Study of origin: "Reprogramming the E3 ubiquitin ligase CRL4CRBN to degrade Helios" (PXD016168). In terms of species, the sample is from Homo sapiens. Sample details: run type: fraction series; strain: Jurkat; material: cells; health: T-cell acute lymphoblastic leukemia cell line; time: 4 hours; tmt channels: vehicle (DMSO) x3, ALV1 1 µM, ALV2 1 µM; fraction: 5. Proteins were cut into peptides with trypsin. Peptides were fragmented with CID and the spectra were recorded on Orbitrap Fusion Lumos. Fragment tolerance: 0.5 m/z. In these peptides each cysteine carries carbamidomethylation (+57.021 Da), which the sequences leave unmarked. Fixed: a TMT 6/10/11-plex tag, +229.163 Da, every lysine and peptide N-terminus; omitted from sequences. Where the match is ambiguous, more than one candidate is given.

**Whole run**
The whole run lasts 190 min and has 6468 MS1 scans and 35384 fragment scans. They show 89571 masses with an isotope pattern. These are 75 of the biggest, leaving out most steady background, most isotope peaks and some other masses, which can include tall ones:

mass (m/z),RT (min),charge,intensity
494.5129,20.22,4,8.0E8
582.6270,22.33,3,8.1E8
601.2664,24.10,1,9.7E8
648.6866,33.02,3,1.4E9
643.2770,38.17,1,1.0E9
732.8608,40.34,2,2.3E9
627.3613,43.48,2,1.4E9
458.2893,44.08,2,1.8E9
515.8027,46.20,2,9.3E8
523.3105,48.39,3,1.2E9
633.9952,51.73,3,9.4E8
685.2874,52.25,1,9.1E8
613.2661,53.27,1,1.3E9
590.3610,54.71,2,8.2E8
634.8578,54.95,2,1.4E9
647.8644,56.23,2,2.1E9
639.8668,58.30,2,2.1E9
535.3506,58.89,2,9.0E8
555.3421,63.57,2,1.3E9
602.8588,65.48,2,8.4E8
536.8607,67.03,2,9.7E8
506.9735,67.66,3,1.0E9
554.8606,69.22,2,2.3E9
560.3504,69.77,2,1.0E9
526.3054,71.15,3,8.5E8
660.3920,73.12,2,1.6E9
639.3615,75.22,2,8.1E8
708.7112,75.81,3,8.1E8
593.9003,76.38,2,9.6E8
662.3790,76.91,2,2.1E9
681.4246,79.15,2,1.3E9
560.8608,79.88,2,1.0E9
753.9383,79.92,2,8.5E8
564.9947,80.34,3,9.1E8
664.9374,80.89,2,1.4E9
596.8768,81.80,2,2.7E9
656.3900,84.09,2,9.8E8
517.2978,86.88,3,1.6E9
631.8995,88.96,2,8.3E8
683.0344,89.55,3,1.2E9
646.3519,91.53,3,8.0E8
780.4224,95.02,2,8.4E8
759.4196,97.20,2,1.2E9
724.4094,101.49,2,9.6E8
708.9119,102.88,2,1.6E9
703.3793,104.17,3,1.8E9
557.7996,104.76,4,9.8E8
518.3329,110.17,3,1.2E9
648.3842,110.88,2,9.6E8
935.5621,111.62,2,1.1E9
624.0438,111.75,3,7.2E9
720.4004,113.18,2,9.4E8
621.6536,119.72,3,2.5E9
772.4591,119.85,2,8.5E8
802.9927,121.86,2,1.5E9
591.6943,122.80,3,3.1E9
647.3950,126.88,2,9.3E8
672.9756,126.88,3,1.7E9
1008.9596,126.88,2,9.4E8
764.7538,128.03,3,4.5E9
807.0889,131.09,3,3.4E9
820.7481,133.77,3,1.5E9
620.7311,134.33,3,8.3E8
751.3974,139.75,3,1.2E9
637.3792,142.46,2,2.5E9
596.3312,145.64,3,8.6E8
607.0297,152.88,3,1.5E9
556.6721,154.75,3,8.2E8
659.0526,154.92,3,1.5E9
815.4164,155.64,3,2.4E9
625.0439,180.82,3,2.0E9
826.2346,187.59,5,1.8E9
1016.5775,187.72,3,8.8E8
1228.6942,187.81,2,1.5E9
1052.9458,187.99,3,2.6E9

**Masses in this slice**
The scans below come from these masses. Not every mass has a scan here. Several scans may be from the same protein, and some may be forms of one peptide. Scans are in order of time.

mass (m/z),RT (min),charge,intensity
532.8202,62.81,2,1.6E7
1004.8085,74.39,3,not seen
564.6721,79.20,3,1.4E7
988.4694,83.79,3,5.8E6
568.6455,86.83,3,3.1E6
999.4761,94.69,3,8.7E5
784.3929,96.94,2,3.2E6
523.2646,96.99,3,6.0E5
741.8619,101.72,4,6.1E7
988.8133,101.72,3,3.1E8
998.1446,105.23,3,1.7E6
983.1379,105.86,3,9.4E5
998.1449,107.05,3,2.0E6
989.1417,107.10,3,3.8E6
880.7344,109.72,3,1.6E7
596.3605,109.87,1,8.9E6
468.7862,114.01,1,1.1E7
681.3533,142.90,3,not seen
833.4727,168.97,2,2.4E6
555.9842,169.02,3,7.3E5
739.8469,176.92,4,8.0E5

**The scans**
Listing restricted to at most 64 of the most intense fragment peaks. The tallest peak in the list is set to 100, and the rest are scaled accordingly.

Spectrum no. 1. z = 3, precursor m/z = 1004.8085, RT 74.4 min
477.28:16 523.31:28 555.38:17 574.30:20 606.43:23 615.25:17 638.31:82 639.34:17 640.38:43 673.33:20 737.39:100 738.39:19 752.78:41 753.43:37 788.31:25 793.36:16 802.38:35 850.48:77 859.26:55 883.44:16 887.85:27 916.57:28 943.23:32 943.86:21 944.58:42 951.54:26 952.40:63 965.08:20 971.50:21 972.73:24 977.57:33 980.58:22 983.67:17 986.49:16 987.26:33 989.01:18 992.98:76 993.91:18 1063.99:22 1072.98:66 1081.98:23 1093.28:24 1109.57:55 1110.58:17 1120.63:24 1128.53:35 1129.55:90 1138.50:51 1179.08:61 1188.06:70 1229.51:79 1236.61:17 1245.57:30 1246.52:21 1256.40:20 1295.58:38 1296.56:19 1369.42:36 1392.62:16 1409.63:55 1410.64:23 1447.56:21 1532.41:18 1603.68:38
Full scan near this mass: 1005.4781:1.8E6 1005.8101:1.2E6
Candidate peptides:
  HTQENCETW(diox)GVNGETGTLVDM(ox)K [very likely]
Protein: T-complex protein 1 subunit gamma (CCT3, P49368)
Assignments:
523.31	y2+
555.38	y8++
615.25	b8++
638.31	y3+
639.34	y3+ isotope
737.39	y4+
738.39	y4+ isotope
752.78	b10++
793.36	b11-H2O++
802.38	b11++
850.48	y5+
859.26	b12++
883.44	y14-H2O++
887.85	b13++
943.23	y15++
943.86	b14-NH3++ or b14-H2O++
951.54	y6+
952.40	b14++
1072.98	b17-H2O++
1081.98	b17++
1109.57	y8+
1110.58	y8+ isotope
1128.53	b7+
1129.55	b18-H2O++
1138.50	b18++
1179.08	b19-H2O++
1188.06	b19++
1229.51	b8+
1236.61	b20-H2O++
1245.57	b20++
1295.58	y10+
1296.56	y10+ isotope
1392.62	y11-NH3+
1409.63	y11+
1410.64	y11+ isotope
1447.56	b9+
1603.68	b11+

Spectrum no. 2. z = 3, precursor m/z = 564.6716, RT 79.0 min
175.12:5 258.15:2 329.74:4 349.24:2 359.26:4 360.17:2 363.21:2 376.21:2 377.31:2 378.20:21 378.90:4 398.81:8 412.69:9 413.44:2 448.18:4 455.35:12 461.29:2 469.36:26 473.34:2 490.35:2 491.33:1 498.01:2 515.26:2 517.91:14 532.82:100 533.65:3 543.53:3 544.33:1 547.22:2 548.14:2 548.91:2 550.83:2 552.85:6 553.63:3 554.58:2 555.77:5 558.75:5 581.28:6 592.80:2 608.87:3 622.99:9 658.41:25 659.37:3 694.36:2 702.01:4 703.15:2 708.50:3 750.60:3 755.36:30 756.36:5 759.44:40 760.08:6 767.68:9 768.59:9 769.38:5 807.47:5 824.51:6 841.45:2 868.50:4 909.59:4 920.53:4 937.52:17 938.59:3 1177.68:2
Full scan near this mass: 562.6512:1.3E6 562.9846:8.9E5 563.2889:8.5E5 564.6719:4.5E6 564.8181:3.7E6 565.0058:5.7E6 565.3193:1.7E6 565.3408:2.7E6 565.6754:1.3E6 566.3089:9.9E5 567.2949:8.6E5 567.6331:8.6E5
Candidate peptides:
  ERPLVIPPIASDR [near certain]
Protein: Coiled-coil domain-containing protein 92 (CCDC92, Q53HC0)
Assignments:
175.12	y1+
329.74	y6++
363.21	b4++
378.20	y7++
412.69	b5++
448.18	y4+
469.36	b6++
515.26	b2+
517.91	b7++
622.99	b9++
658.41	y6+ or b10++
702.01	b11++
708.50	b4-NH3+
755.36	y7+
756.36	y7+ isotope
759.44	b12++
807.47	b5-NH3+
824.51	b5+
868.50	y8+
920.53	b6-NH3+
937.52	b6+
938.59	b6+ isotope
1177.68	y11+

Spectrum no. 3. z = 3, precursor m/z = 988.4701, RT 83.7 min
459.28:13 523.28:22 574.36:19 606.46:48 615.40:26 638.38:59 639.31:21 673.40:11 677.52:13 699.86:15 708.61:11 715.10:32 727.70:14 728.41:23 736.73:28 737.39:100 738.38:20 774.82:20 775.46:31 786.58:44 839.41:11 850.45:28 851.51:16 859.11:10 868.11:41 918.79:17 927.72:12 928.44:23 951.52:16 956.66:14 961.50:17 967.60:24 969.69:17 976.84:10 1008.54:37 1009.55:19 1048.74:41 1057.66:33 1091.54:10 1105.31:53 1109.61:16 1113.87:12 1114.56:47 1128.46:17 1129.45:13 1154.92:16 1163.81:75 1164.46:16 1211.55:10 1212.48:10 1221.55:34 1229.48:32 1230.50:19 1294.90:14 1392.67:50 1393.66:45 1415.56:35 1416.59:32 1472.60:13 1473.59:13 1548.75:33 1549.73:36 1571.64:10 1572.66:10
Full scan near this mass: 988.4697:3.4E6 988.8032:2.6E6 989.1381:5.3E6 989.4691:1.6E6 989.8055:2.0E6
Relative to scan 1, the neutral mass is about 49.02 Da lighter. The peaks in common include scan 1's b8+, b8++, y2+, y3+, y4+, y5+, y6+ and y8+. Shifted by that mass, divided by the ion's charge: scan 1's b17++ to 1057.66, b18++ to 1113.87, b19++ to 1163.81.
Candidate peptides:
  HTQENCETWGVN(-nh3)GETGTLVDM(ox)K [likely]
Protein: T-complex protein 1 subunit gamma (CCT3, P49368), if the peptide is right
Assignments:
523.28	y2+
615.40	b8++
638.38	y3+
639.31	y3+ isotope
736.73	b10++
737.39	y4+
738.38	y4+ isotope
774.82	y13++
786.58	b11++
839.41	b5+
850.45	y5+
851.51	y5+ isotope
859.11	y14-H2O++
868.11	y14++
918.79	y15++ or b14-H2O++
951.52	y6+
1008.54	y7+
1009.55	y7+ isotope
1057.66	b17++
1091.54	y8-H2O+
1109.61	y8+
1113.87	b18++
1128.46	b7+
1129.45	b7+ isotope
1163.81	b19++
1211.55	b8-H2O+
1229.48	b8+
1230.50	b8+ isotope
1294.90	b21++
1392.67	y11+
1393.66	y11+ isotope
1415.56	b9+
1416.59	b9+ isotope
1472.60	b10+
1473.59	b10+ isotope
1548.75	y13+
1549.73	y13+ isotope
1571.64	b11+
1572.66	b11+ isotope

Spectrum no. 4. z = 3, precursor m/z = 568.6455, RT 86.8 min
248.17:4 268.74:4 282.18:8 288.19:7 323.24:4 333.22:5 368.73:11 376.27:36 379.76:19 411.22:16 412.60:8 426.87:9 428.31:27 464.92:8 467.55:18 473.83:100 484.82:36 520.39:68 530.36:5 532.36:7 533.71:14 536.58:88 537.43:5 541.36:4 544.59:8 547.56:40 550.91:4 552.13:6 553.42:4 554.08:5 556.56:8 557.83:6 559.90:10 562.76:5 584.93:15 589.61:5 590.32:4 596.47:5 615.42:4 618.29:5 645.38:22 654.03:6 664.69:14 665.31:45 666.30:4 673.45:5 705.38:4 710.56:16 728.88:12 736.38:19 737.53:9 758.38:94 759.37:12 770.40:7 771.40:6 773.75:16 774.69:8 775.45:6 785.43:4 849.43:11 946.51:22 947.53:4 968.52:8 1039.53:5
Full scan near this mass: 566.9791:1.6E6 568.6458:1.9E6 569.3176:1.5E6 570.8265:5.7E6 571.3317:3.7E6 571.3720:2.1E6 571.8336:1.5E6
Candidate peptides:
  SPCALPLAECK [near certain]
Protein: Phosphatidylinositol-3,5-bisphosphate 3-phosphatase MTMR3 (MTMR3, Q13615)
Assignments:
268.74	y2++
333.22	y3++
368.73	y4++
376.27	y1+
379.76	b5++
428.31	b6++
464.92	y6-H2O++
473.83	y6++
484.82	b7++
520.39	b8++
530.36	y7++
584.93	b9++
645.38	b4+
664.69	b10++
665.31	y3+
666.30	y3+ isotope
736.38	y4+
737.53	y4+ isotope
758.38	b5+
759.37	b5+ isotope
849.43	y5+
946.51	y6+
947.53	y6+ isotope
968.52	b7+
1039.53	b8+

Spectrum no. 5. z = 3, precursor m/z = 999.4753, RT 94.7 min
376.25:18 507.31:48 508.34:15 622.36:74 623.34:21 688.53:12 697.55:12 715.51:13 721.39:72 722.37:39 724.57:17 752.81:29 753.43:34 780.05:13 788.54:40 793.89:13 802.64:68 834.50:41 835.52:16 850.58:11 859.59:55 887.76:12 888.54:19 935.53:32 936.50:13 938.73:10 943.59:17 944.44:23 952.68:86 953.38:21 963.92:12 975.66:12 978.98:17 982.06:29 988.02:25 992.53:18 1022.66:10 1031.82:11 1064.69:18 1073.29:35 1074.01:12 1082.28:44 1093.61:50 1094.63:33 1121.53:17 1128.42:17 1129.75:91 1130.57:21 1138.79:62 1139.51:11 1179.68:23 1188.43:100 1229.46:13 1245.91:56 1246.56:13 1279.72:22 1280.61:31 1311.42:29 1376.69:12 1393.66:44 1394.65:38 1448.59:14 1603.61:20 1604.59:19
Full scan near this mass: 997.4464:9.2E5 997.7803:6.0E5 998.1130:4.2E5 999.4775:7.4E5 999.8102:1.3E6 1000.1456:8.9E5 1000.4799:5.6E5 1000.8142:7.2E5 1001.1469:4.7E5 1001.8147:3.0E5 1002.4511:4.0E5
Against scan 1, this peptide measures about 16.00 Da lighter. Shared peaks include scan 1's b11++, b12++, b13++, b14++, b17++, b18++, b19++ and b20++. Moved by the same mass: scan 1's y2+ to 507.31, y3+ to 622.36, y4+ to 721.39, y5+ to 834.50, y6+ to 935.53.
Candidate peptides:
  HTQENCETW(diox)GVNGETGTLVDMK [very likely]
Protein: T-complex protein 1 subunit gamma (CCT3, P49368)
Assignments:
376.25	y1+
507.31	y2+
508.34	y2+ isotope
622.36	y3+
623.34	y3+ isotope
688.53	y11-H2O++
697.55	y11++
721.39	y4+
722.37	y4+ isotope
724.57	b9++
752.81	b10++
802.64	b11++
834.50	y5+
835.52	y5+ isotope
850.58	b12-H2O++
859.59	b12++
887.76	b13++
935.53	y6+
936.50	y6+ isotope
943.59	b14-H2O++
952.68	b14++
992.53	y7+
1022.66	b16-H2O++
1031.82	b16++
1082.28	b17++
1093.61	y8+
1094.63	y8+ isotope
1128.42	b7+
1129.75	b18-H2O++
1138.79	b18++
1188.43	b19++
1229.46	b8+
1245.91	b20++
1279.72	y10+
1311.42	b21++
1376.69	y11-NH3+
1393.66	y11+
1394.65	y11+ isotope
1603.61	b11+
1604.59	b11+ isotope

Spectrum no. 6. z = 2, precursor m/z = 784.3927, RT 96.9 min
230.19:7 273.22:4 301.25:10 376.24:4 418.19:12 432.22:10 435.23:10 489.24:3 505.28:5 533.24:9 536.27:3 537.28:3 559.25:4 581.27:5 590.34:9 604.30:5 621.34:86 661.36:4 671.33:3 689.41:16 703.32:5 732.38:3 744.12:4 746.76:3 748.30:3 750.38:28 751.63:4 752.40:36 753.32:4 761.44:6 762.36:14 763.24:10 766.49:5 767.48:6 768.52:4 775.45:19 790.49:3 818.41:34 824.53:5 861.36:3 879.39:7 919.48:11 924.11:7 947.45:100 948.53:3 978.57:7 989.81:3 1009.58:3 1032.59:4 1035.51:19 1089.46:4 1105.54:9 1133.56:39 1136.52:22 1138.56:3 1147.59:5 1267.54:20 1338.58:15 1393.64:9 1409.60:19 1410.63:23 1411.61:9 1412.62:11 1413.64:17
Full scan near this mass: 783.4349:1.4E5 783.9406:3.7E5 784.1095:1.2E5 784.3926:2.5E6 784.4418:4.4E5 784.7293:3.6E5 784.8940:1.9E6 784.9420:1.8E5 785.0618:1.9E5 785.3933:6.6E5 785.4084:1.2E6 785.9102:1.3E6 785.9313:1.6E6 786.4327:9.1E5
Candidate peptides:
  AMTGVEQ(deam)WPYR [near certain]
Protein: T-complex protein 1 subunit gamma (CCT3, P49368)
Assignments:
273.22	a1+
301.25	b1+
418.19	y3-NH3+
432.22	b2+
435.23	y3+
505.28	a3+
533.24	b3+
590.34	b4+
604.30	y4-NH3+
621.34	y4+
661.36	a5+
671.33	b5-H2O+
689.41	b5+
732.38	y5-H2O+
750.38	y5+
775.45	parent-H2O++
790.49	a6+
818.41	b6+
861.36	y6-H2O+
879.39	y6+
919.48	a7+
947.45	b7+
948.53	b7+ isotope
978.57	y7+
1035.51	y8+
1105.54	a8+
1133.56	b8+
1136.52	y9+
1267.54	y10+
1393.64	b10+

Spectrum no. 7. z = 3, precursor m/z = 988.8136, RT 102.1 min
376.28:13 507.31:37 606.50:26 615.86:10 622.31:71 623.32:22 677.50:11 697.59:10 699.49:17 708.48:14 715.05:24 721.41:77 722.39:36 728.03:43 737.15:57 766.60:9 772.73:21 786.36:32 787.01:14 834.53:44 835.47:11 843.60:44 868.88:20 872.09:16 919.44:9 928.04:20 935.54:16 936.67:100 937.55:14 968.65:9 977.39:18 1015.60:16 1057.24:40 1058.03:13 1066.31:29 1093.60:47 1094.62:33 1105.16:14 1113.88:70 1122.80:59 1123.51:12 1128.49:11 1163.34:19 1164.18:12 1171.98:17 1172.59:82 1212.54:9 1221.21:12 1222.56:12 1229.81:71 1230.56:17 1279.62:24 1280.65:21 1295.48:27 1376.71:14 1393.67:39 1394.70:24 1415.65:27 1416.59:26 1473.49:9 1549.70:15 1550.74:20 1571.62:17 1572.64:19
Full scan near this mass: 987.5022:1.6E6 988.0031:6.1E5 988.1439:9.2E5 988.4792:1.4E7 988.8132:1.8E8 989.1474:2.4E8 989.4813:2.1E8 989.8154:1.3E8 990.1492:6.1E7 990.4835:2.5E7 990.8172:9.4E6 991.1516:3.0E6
Relative to scan 5, this peptide measures about 31.99 Da lighter. Shared peaks include that scan's y3+, y4+, y5+, y6+, y8+, y10+, y11+ and y11++. Shifted by that mass, divided by the ion's charge: scan 5's b9++ to 708.48, b10++ to 737.15, b11+ to 1571.62, b11++ to 786.36, b12++ to 843.60.
Candidate peptides:
  HTQENCETWGVNGETGTLVDMK [near certain]
Protein: T-complex protein 1 subunit gamma (CCT3, P49368)
Assignments:
376.28	y1+
507.31	y2+
622.31	y3+
623.32	y3+ isotope
697.59	y11++
708.48	b9++
721.41	y4+
722.39	y4+ isotope
737.15	b10++
766.60	y13-H2O++
786.36	b11++
834.53	y5+
835.47	y5+ isotope
843.60	b12++
868.88	y14++
872.09	b13++
919.44	y15++
935.54	y6+
936.67	b14++
1015.60	b16++
1066.31	b17++
1093.60	y8+
1094.62	y8+ isotope
1122.80	b18++
1128.49	b7+
1171.98	b19++
1212.54	b8-NH3+
1222.56	y9+
1229.81	b20++
1279.62	y10+
1280.65	y10+ isotope
1295.48	b21++
1376.71	y11-NH3+
1393.67	y11+
1394.70	y11+ isotope
1415.65	b9+
1416.59	b9+ isotope
1549.70	y13+
1571.62	b11+
1572.64	b11+ isotope

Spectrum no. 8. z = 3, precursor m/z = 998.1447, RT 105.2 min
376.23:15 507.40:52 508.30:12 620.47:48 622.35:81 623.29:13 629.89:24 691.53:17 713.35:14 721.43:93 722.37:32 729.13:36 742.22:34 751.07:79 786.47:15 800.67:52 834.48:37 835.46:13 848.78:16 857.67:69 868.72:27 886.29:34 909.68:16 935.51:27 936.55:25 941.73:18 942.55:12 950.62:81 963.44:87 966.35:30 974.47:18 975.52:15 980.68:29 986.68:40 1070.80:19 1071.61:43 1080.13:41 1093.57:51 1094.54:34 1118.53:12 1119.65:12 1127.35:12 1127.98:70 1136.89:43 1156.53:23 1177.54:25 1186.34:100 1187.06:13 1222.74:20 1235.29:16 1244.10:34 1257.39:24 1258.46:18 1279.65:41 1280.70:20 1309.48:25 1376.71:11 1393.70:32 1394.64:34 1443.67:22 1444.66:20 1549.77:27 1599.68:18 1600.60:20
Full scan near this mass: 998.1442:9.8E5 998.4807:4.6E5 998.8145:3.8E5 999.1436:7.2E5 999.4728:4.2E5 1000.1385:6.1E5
Compared with scan 7, the neutral mass is about 27.99 Da heavier. Recurring here: scan 7's y5+, y6+, y8+, y9+, y10+, y11+, y13+ and y14++. Moved by the same mass, divided by the ion's charge: that scan's b7+ to 1156.53, b9+ to 1443.67, b10++ to 751.07, b11+ to 1599.68, b11++ to 800.67.
Candidate peptides:
  HT(fo)QENCETWGVNGETGTLVDMK [toss-up]
  HTQENCET(fo)WGVNGETGTLVDMK [long shot]
Protein: T-complex protein 1 subunit gamma (CCT3, P49368)
Assignments under the best match:
376.23	y1+
507.40	y2+
508.30	y2+ isotope
622.35	y3+
623.29	y3+ isotope
721.43	y4+
722.37	y4+ isotope
751.07	b10++
800.67	b11++
834.48	y5+
835.46	y5+ isotope
857.67	b12++
868.72	y14++
886.29	b13++
935.51	y6+
950.62	b14++
974.47	y16-H2O++ or y7-H2O+
1080.13	b17++
1093.57	y8+
1094.54	y8+ isotope
1136.89	b18++
1156.53	b7+
1177.54	b19-NH3++ or b19-H2O++
1186.34	b19++
1222.74	y9+
1257.39	b8+
1258.46	b8+ isotope
1279.65	y10+
1280.70	y10+ isotope
1309.48	b21++
1376.71	y11-NH3+
1393.70	y11+
1394.64	y11+ isotope
1443.67	b9+
1444.66	b9+ isotope
1549.77	y13+
1599.68	b11+
1600.60	b11+ isotope

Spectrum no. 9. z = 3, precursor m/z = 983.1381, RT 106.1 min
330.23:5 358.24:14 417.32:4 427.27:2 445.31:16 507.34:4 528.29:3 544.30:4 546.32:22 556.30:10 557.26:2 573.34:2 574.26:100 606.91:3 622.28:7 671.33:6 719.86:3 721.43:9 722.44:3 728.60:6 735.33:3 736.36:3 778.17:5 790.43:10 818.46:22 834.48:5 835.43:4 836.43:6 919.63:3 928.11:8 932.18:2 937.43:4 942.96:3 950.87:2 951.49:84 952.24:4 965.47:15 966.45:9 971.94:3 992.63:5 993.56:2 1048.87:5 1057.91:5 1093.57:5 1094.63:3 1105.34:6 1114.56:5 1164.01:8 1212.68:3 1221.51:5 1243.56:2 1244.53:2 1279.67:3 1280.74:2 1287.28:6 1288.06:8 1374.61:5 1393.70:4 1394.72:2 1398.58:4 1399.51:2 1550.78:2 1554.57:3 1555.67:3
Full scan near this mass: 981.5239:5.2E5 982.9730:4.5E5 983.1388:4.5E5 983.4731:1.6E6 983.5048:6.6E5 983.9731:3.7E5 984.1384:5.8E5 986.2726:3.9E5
Against scan 7, the neutral mass is about 17.03 Da lighter. The peaks in common include that scan's y2+, y3+, y4+, y5+, y8+, y10+ and y11+. Moved by the same mass, divided by the ion's charge: scan 7's b9+ to 1398.58, b11+ to 1554.57, b14++ to 928.11.
Candidate peptides:
  HTQEN(-nh3)CETWGVNGETGTLVDMK [toss-up]
  HTQ(-nh3)ENCETWGVNGETGTLVDMK [long shot]
Protein: T-complex protein 1 subunit gamma (CCT3, P49368), if the peptide is right
Assignments under the best match:
358.24	y1-H2O+
507.34	y2+
556.30	b7++
606.91	b8++
622.28	y3+
721.43	y4+
722.44	y4+ isotope
834.48	y5+
928.11	b14++
965.47	b6-NH3+
966.45	b6-NH3+ isotope
992.63	y7+
993.56	y7+ isotope
1093.57	y8+
1094.63	y8+ isotope
1164.01	b19++
1279.67	y10+
1280.74	y10+ isotope
1393.70	y11+
1394.72	y11+ isotope
1398.58	b9+
1399.51	b9+ isotope
1554.57	b11+
1555.67	b11+ isotope

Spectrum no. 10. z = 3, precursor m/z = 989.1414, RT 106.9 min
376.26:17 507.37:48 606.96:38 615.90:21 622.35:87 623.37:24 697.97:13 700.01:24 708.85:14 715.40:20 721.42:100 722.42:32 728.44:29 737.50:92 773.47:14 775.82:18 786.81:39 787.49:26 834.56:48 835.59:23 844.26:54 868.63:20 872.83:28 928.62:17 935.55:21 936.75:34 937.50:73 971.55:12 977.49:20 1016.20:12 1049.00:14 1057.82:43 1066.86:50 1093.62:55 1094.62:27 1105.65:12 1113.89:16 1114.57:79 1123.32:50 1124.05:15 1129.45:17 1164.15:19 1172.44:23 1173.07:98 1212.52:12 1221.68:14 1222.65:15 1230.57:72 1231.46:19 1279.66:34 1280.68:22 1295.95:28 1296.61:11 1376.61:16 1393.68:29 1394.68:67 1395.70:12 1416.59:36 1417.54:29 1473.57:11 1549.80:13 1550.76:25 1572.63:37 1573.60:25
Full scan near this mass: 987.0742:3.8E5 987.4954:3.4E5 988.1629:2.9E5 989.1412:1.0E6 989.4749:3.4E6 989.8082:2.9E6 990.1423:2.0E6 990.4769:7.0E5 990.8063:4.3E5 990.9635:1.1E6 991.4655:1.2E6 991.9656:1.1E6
Compared with scan 7, the neutral mass is about 0.98 Da heavier. The peaks in common include that scan's y5+, y6+, y8+, y9+, y10+, y11+, y13+ and y14++.
Candidate peptides:
  HTQEN(deam)CETWGVNGETGTLVDMK [likely]
  HTQ(deam)ENCETWGVNGETGTLVDMK [long shot]
Protein: T-complex protein 1 subunit gamma (CCT3, P49368)
Assignments under the best match:
376.26	y1+
507.37	y2+
615.90	b8++
622.35	y3+
623.37	y3+ isotope
708.85	b9++
721.42	y4+
722.42	y4+ isotope
737.50	b10++
775.82	y13++
786.81	b11++
834.56	y5+
835.59	y5+ isotope
844.26	b12++
868.63	y14++
872.83	b13++
935.55	y6+
936.75	b14++
1016.20	b16++
1066.86	b17++
1093.62	y8+
1094.62	y8+ isotope
1123.32	b18++
1129.45	b7+
1172.44	b19++
1212.52	b8-H2O+
1222.65	y9+
1230.57	b8+
1231.46	b8+ isotope
1279.66	y10+
1280.68	y10+ isotope
1295.95	b21++
1393.68	y11+
1416.59	b9+
1417.54	b9+ isotope
1473.57	b10+
1549.80	y13+
1572.63	b11+
1573.60	b11+ isotope

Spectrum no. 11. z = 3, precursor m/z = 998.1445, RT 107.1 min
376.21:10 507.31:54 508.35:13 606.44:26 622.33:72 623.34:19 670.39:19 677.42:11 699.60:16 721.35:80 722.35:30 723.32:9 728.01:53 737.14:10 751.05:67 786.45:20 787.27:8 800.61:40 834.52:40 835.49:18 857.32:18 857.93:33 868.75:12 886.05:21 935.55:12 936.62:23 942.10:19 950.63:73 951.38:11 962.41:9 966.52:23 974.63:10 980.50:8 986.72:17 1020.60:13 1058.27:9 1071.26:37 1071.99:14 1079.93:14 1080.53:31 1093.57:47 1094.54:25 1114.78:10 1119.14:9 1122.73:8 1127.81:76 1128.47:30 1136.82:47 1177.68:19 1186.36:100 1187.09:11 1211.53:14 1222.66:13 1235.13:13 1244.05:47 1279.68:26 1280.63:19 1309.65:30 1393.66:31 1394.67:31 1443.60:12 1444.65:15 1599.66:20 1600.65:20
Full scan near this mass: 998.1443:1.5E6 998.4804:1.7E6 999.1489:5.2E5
Compared with scan 7, this peptide measures about 27.99 Da heavier. Recurring here: scan 7's y4+, y5+, y6+, y8+, y9+, y10+, y11+ and y14++. Shifted by that mass, divided by the ion's charge: scan 7's b9+ to 1443.60, b10++ to 751.05, b11+ to 1599.66, b11++ to 800.61, b12++ to 857.32.
Candidate peptides:
  HTQENCET(fo)WGVNGETGTLVDMK [toss-up]
  HT(fo)QENCETWGVNGETGTLVDMK [long shot]
Protein: T-complex protein 1 subunit gamma (CCT3, P49368)
Assignments under the best match:
376.21	y1+
507.31	y2+
508.35	y2+ isotope
622.33	y3+
623.34	y3+ isotope
721.35	y4+
722.35	y4+ isotope
751.05	b10++
800.61	b11++
834.52	y5+
835.49	y5+ isotope
857.32	b12++
868.75	y14++
886.05	b13++
935.55	y6+
950.63	b14++
974.63	y7-H2O+
1020.60	b16-H2O++
1079.93	b17++
1093.57	y8+
1094.54	y8+ isotope
1128.47	b7+
1136.82	b18++
1186.36	b19++
1222.66	y9+
1244.05	b20++
1279.68	y10+
1280.63	y10+ isotope
1393.66	y11+
1394.67	y11+ isotope
1443.60	b9+
1599.66	b11+
1600.65	b11+ isotope

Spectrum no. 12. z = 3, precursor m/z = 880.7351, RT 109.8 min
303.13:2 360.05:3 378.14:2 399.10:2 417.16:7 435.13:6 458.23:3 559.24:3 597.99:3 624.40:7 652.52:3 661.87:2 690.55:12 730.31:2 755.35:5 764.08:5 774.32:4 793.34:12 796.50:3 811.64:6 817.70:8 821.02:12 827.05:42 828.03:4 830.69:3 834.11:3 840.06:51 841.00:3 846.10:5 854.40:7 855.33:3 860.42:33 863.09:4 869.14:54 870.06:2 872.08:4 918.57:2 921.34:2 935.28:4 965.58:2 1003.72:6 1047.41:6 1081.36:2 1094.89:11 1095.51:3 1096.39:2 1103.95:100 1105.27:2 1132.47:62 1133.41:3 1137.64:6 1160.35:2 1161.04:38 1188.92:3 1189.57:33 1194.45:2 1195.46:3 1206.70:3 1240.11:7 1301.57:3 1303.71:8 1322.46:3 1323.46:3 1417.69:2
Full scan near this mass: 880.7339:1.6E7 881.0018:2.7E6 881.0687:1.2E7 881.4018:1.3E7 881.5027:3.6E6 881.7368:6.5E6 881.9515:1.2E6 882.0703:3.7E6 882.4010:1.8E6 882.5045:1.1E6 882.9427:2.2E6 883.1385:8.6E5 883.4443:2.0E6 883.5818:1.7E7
Candidate peptides:
  EAESCDCLQGFQLTHSLGGGTGS [near certain]
Protein: Tubulin beta-4B chain (TUBB4B, P68371) (or a close relative)
Assignments:
303.13	y4-H2O+
360.05	y5-H2O+
378.14	y5+
417.16	y6-H2O+
435.13	y6+
559.24	b3+
690.55	b10++
860.42	y17++
921.34	b6+
1003.72	b15++
1081.36	b7+
1094.89	b17-H2O++ or b17-NH3++
1103.95	b17++
1132.47	b18++
1194.45	b8+
1322.46	b9+

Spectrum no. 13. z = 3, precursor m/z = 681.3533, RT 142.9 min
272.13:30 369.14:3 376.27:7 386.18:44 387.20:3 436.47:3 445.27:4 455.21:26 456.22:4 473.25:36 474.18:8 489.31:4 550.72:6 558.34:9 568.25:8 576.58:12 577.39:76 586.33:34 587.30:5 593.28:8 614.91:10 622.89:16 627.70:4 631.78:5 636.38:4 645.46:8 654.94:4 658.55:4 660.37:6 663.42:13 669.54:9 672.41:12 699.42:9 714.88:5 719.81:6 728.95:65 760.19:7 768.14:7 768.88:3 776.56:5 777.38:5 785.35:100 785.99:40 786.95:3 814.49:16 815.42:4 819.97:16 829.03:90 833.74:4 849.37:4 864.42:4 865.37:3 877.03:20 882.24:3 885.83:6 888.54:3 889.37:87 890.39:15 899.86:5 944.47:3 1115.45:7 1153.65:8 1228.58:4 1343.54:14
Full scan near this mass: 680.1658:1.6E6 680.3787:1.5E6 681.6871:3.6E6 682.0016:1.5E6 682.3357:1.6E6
Candidate peptides:
  LMDNGEPELDIISNPR [near certain]
Protein: ATPase MORC2 (MORC2, Q9Y6X9)
Assignments:
272.13	y2+
369.14	y3-NH3+
386.18	y3+
387.20	y3+ isotope
455.21	y4-H2O+ or y8-H2O++
473.25	y4+
558.34	b8++
568.25	y10-H2O++ or y5-H2O+
577.39	y10++
586.33	y5+
587.30	y5+ isotope
614.91	b9++
663.42	b10-H2O++
672.41	b10++
699.42	y6+
719.81	b11-H2O++
728.95	b11++
785.35	b12++ or y14++
814.49	y7+
815.42	y7+ isotope
819.97	b13-H2O++
829.03	b13++
877.03	b14-H2O++
885.83	b14++
889.37	b6+
890.39	b6+ isotope
1115.45	b8+
1153.65	y10+
1228.58	b9+
1343.54	b10+

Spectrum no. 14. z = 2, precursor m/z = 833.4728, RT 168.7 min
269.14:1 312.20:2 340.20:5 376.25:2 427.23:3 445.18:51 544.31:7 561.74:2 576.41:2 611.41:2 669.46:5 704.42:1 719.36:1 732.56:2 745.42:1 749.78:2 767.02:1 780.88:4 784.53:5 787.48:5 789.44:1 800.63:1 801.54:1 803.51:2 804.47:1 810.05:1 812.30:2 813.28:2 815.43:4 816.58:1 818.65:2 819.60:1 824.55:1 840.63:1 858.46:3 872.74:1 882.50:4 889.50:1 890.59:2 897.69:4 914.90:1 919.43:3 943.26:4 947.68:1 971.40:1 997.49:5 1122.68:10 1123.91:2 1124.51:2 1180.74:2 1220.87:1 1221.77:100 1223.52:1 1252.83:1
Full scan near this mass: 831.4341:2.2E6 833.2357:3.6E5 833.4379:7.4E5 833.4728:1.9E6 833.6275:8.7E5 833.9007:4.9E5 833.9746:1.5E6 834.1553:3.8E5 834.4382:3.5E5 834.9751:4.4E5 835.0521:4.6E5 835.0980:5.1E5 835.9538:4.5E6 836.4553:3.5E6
Candidate peptides:
  NVLLDPQLVPGGGAS [very likely]
Protein: T-complex protein 1 subunit gamma (CCT3, P49368)
Assignments:
427.23	y6-H2O+
445.18	y6+
544.31	y7+
669.46	b4+
784.53	b5+
882.50	y10+
997.49	y11+
1122.68	b8+
1221.77	b9+

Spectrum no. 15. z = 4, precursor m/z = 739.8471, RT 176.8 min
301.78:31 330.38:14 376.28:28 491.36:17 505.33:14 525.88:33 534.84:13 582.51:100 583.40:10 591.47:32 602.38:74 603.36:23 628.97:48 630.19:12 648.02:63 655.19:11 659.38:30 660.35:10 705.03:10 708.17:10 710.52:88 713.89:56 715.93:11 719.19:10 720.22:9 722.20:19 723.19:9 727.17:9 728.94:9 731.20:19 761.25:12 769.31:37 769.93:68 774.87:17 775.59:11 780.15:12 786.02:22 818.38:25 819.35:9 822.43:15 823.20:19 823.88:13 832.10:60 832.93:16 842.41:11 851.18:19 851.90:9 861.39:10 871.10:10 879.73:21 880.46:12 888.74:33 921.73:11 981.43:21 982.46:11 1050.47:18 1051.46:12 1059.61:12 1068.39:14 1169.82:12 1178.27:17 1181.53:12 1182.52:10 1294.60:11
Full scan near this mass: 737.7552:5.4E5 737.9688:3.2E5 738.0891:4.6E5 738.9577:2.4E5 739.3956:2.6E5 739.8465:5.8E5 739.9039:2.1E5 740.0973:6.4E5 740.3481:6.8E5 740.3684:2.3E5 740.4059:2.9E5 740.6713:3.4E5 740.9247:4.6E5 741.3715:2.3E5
Candidate peptides:
  CVEEAYSLLNEYGDDM(ox)YGPEK [near certain]
Protein: THUMP domain-containing protein 1 (THUMPD1, Q9NXG2)
Assignments:
301.78	y3++
330.38	y4++
376.28	y1+
505.33	y2+
591.47	b8++
602.38	y3+
603.36	y3+ isotope
628.97	y9++
648.02	b9++
659.38	y4+
660.35	y4+ isotope
705.03	b10++
710.52	y10++
769.31	b11++
774.87	y11++
818.38	b5+
819.35	b5+ isotope
822.43	y5+
832.10	y12++
851.18	b12++
888.74	y13++
981.43	b6+
982.46	b6+ isotope
1050.47	b7-H2O+
1051.46	b7-H2O+ isotope
1068.39	b7+
1178.27	b18++
1181.53	b8+
1294.60	b9+

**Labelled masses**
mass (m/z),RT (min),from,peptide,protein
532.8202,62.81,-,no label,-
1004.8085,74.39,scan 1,HTQENCETW(diox)GVNGETGTLVDM(ox)K,CCT3
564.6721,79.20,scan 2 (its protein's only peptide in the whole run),ERPLVIPPIASDR,CCDC92 (rests on one peptide)
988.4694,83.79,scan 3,HTQENCETWGVN(-nh3)GETGTLVDM(ox)K (uncertain),"CCT3, if the peptide is right"
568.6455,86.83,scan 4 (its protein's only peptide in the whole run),SPCALPLAECK,MTMR3 (rests on one peptide)
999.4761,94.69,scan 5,HTQENCETW(diox)GVNGETGTLVDMK,CCT3
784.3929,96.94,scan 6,AMTGVEQ(deam)WPYR,CCT3
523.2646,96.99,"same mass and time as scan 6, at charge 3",AMTGVEQ(deam)WPYR,CCT3
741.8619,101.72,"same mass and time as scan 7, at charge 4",HTQENCETWGVNGETGTLVDMK,CCT3
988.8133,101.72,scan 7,HTQENCETWGVNGETGTLVDMK,CCT3
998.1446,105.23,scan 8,HT(fo)QENCETWGVNGETGTLVDMK (site uncertain),CCT3
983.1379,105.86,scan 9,HTQEN(-nh3)CETWGVNGETGTLVDMK (uncertain),"CCT3, if the peptide is right"
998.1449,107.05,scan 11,HTQENCET(fo)WGVNGETGTLVDMK (site uncertain),CCT3
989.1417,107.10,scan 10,HTQEN(deam)CETWGVNGETGTLVDMK (site uncertain),CCT3
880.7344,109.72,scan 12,EAESCDCLQGFQLTHSLGGGTGS,TUBB4B (or a close relative)
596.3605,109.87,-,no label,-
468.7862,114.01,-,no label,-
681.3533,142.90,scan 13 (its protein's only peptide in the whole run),LMDNGEPELDIISNPR,MORC2 (rests on one peptide)
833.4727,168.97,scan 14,NVLLDPQLVPGGGAS,CCT3
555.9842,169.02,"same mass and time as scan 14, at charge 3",NVLLDPQLVPGGGAS,CCT3
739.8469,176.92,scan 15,CVEEAYSLLNEYGDDM(ox)YGPEK,THUMPD1

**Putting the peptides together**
- Scans 1, 5, 6, 7, 8, 10, 11 and 14: 3 peptides of T-complex protein 1 subunit gamma (CCT3, P49368). These scans cover residues 400-414, 428-438 and 470-491 of its 545 residues. Scans 3 and 9 may belong here too.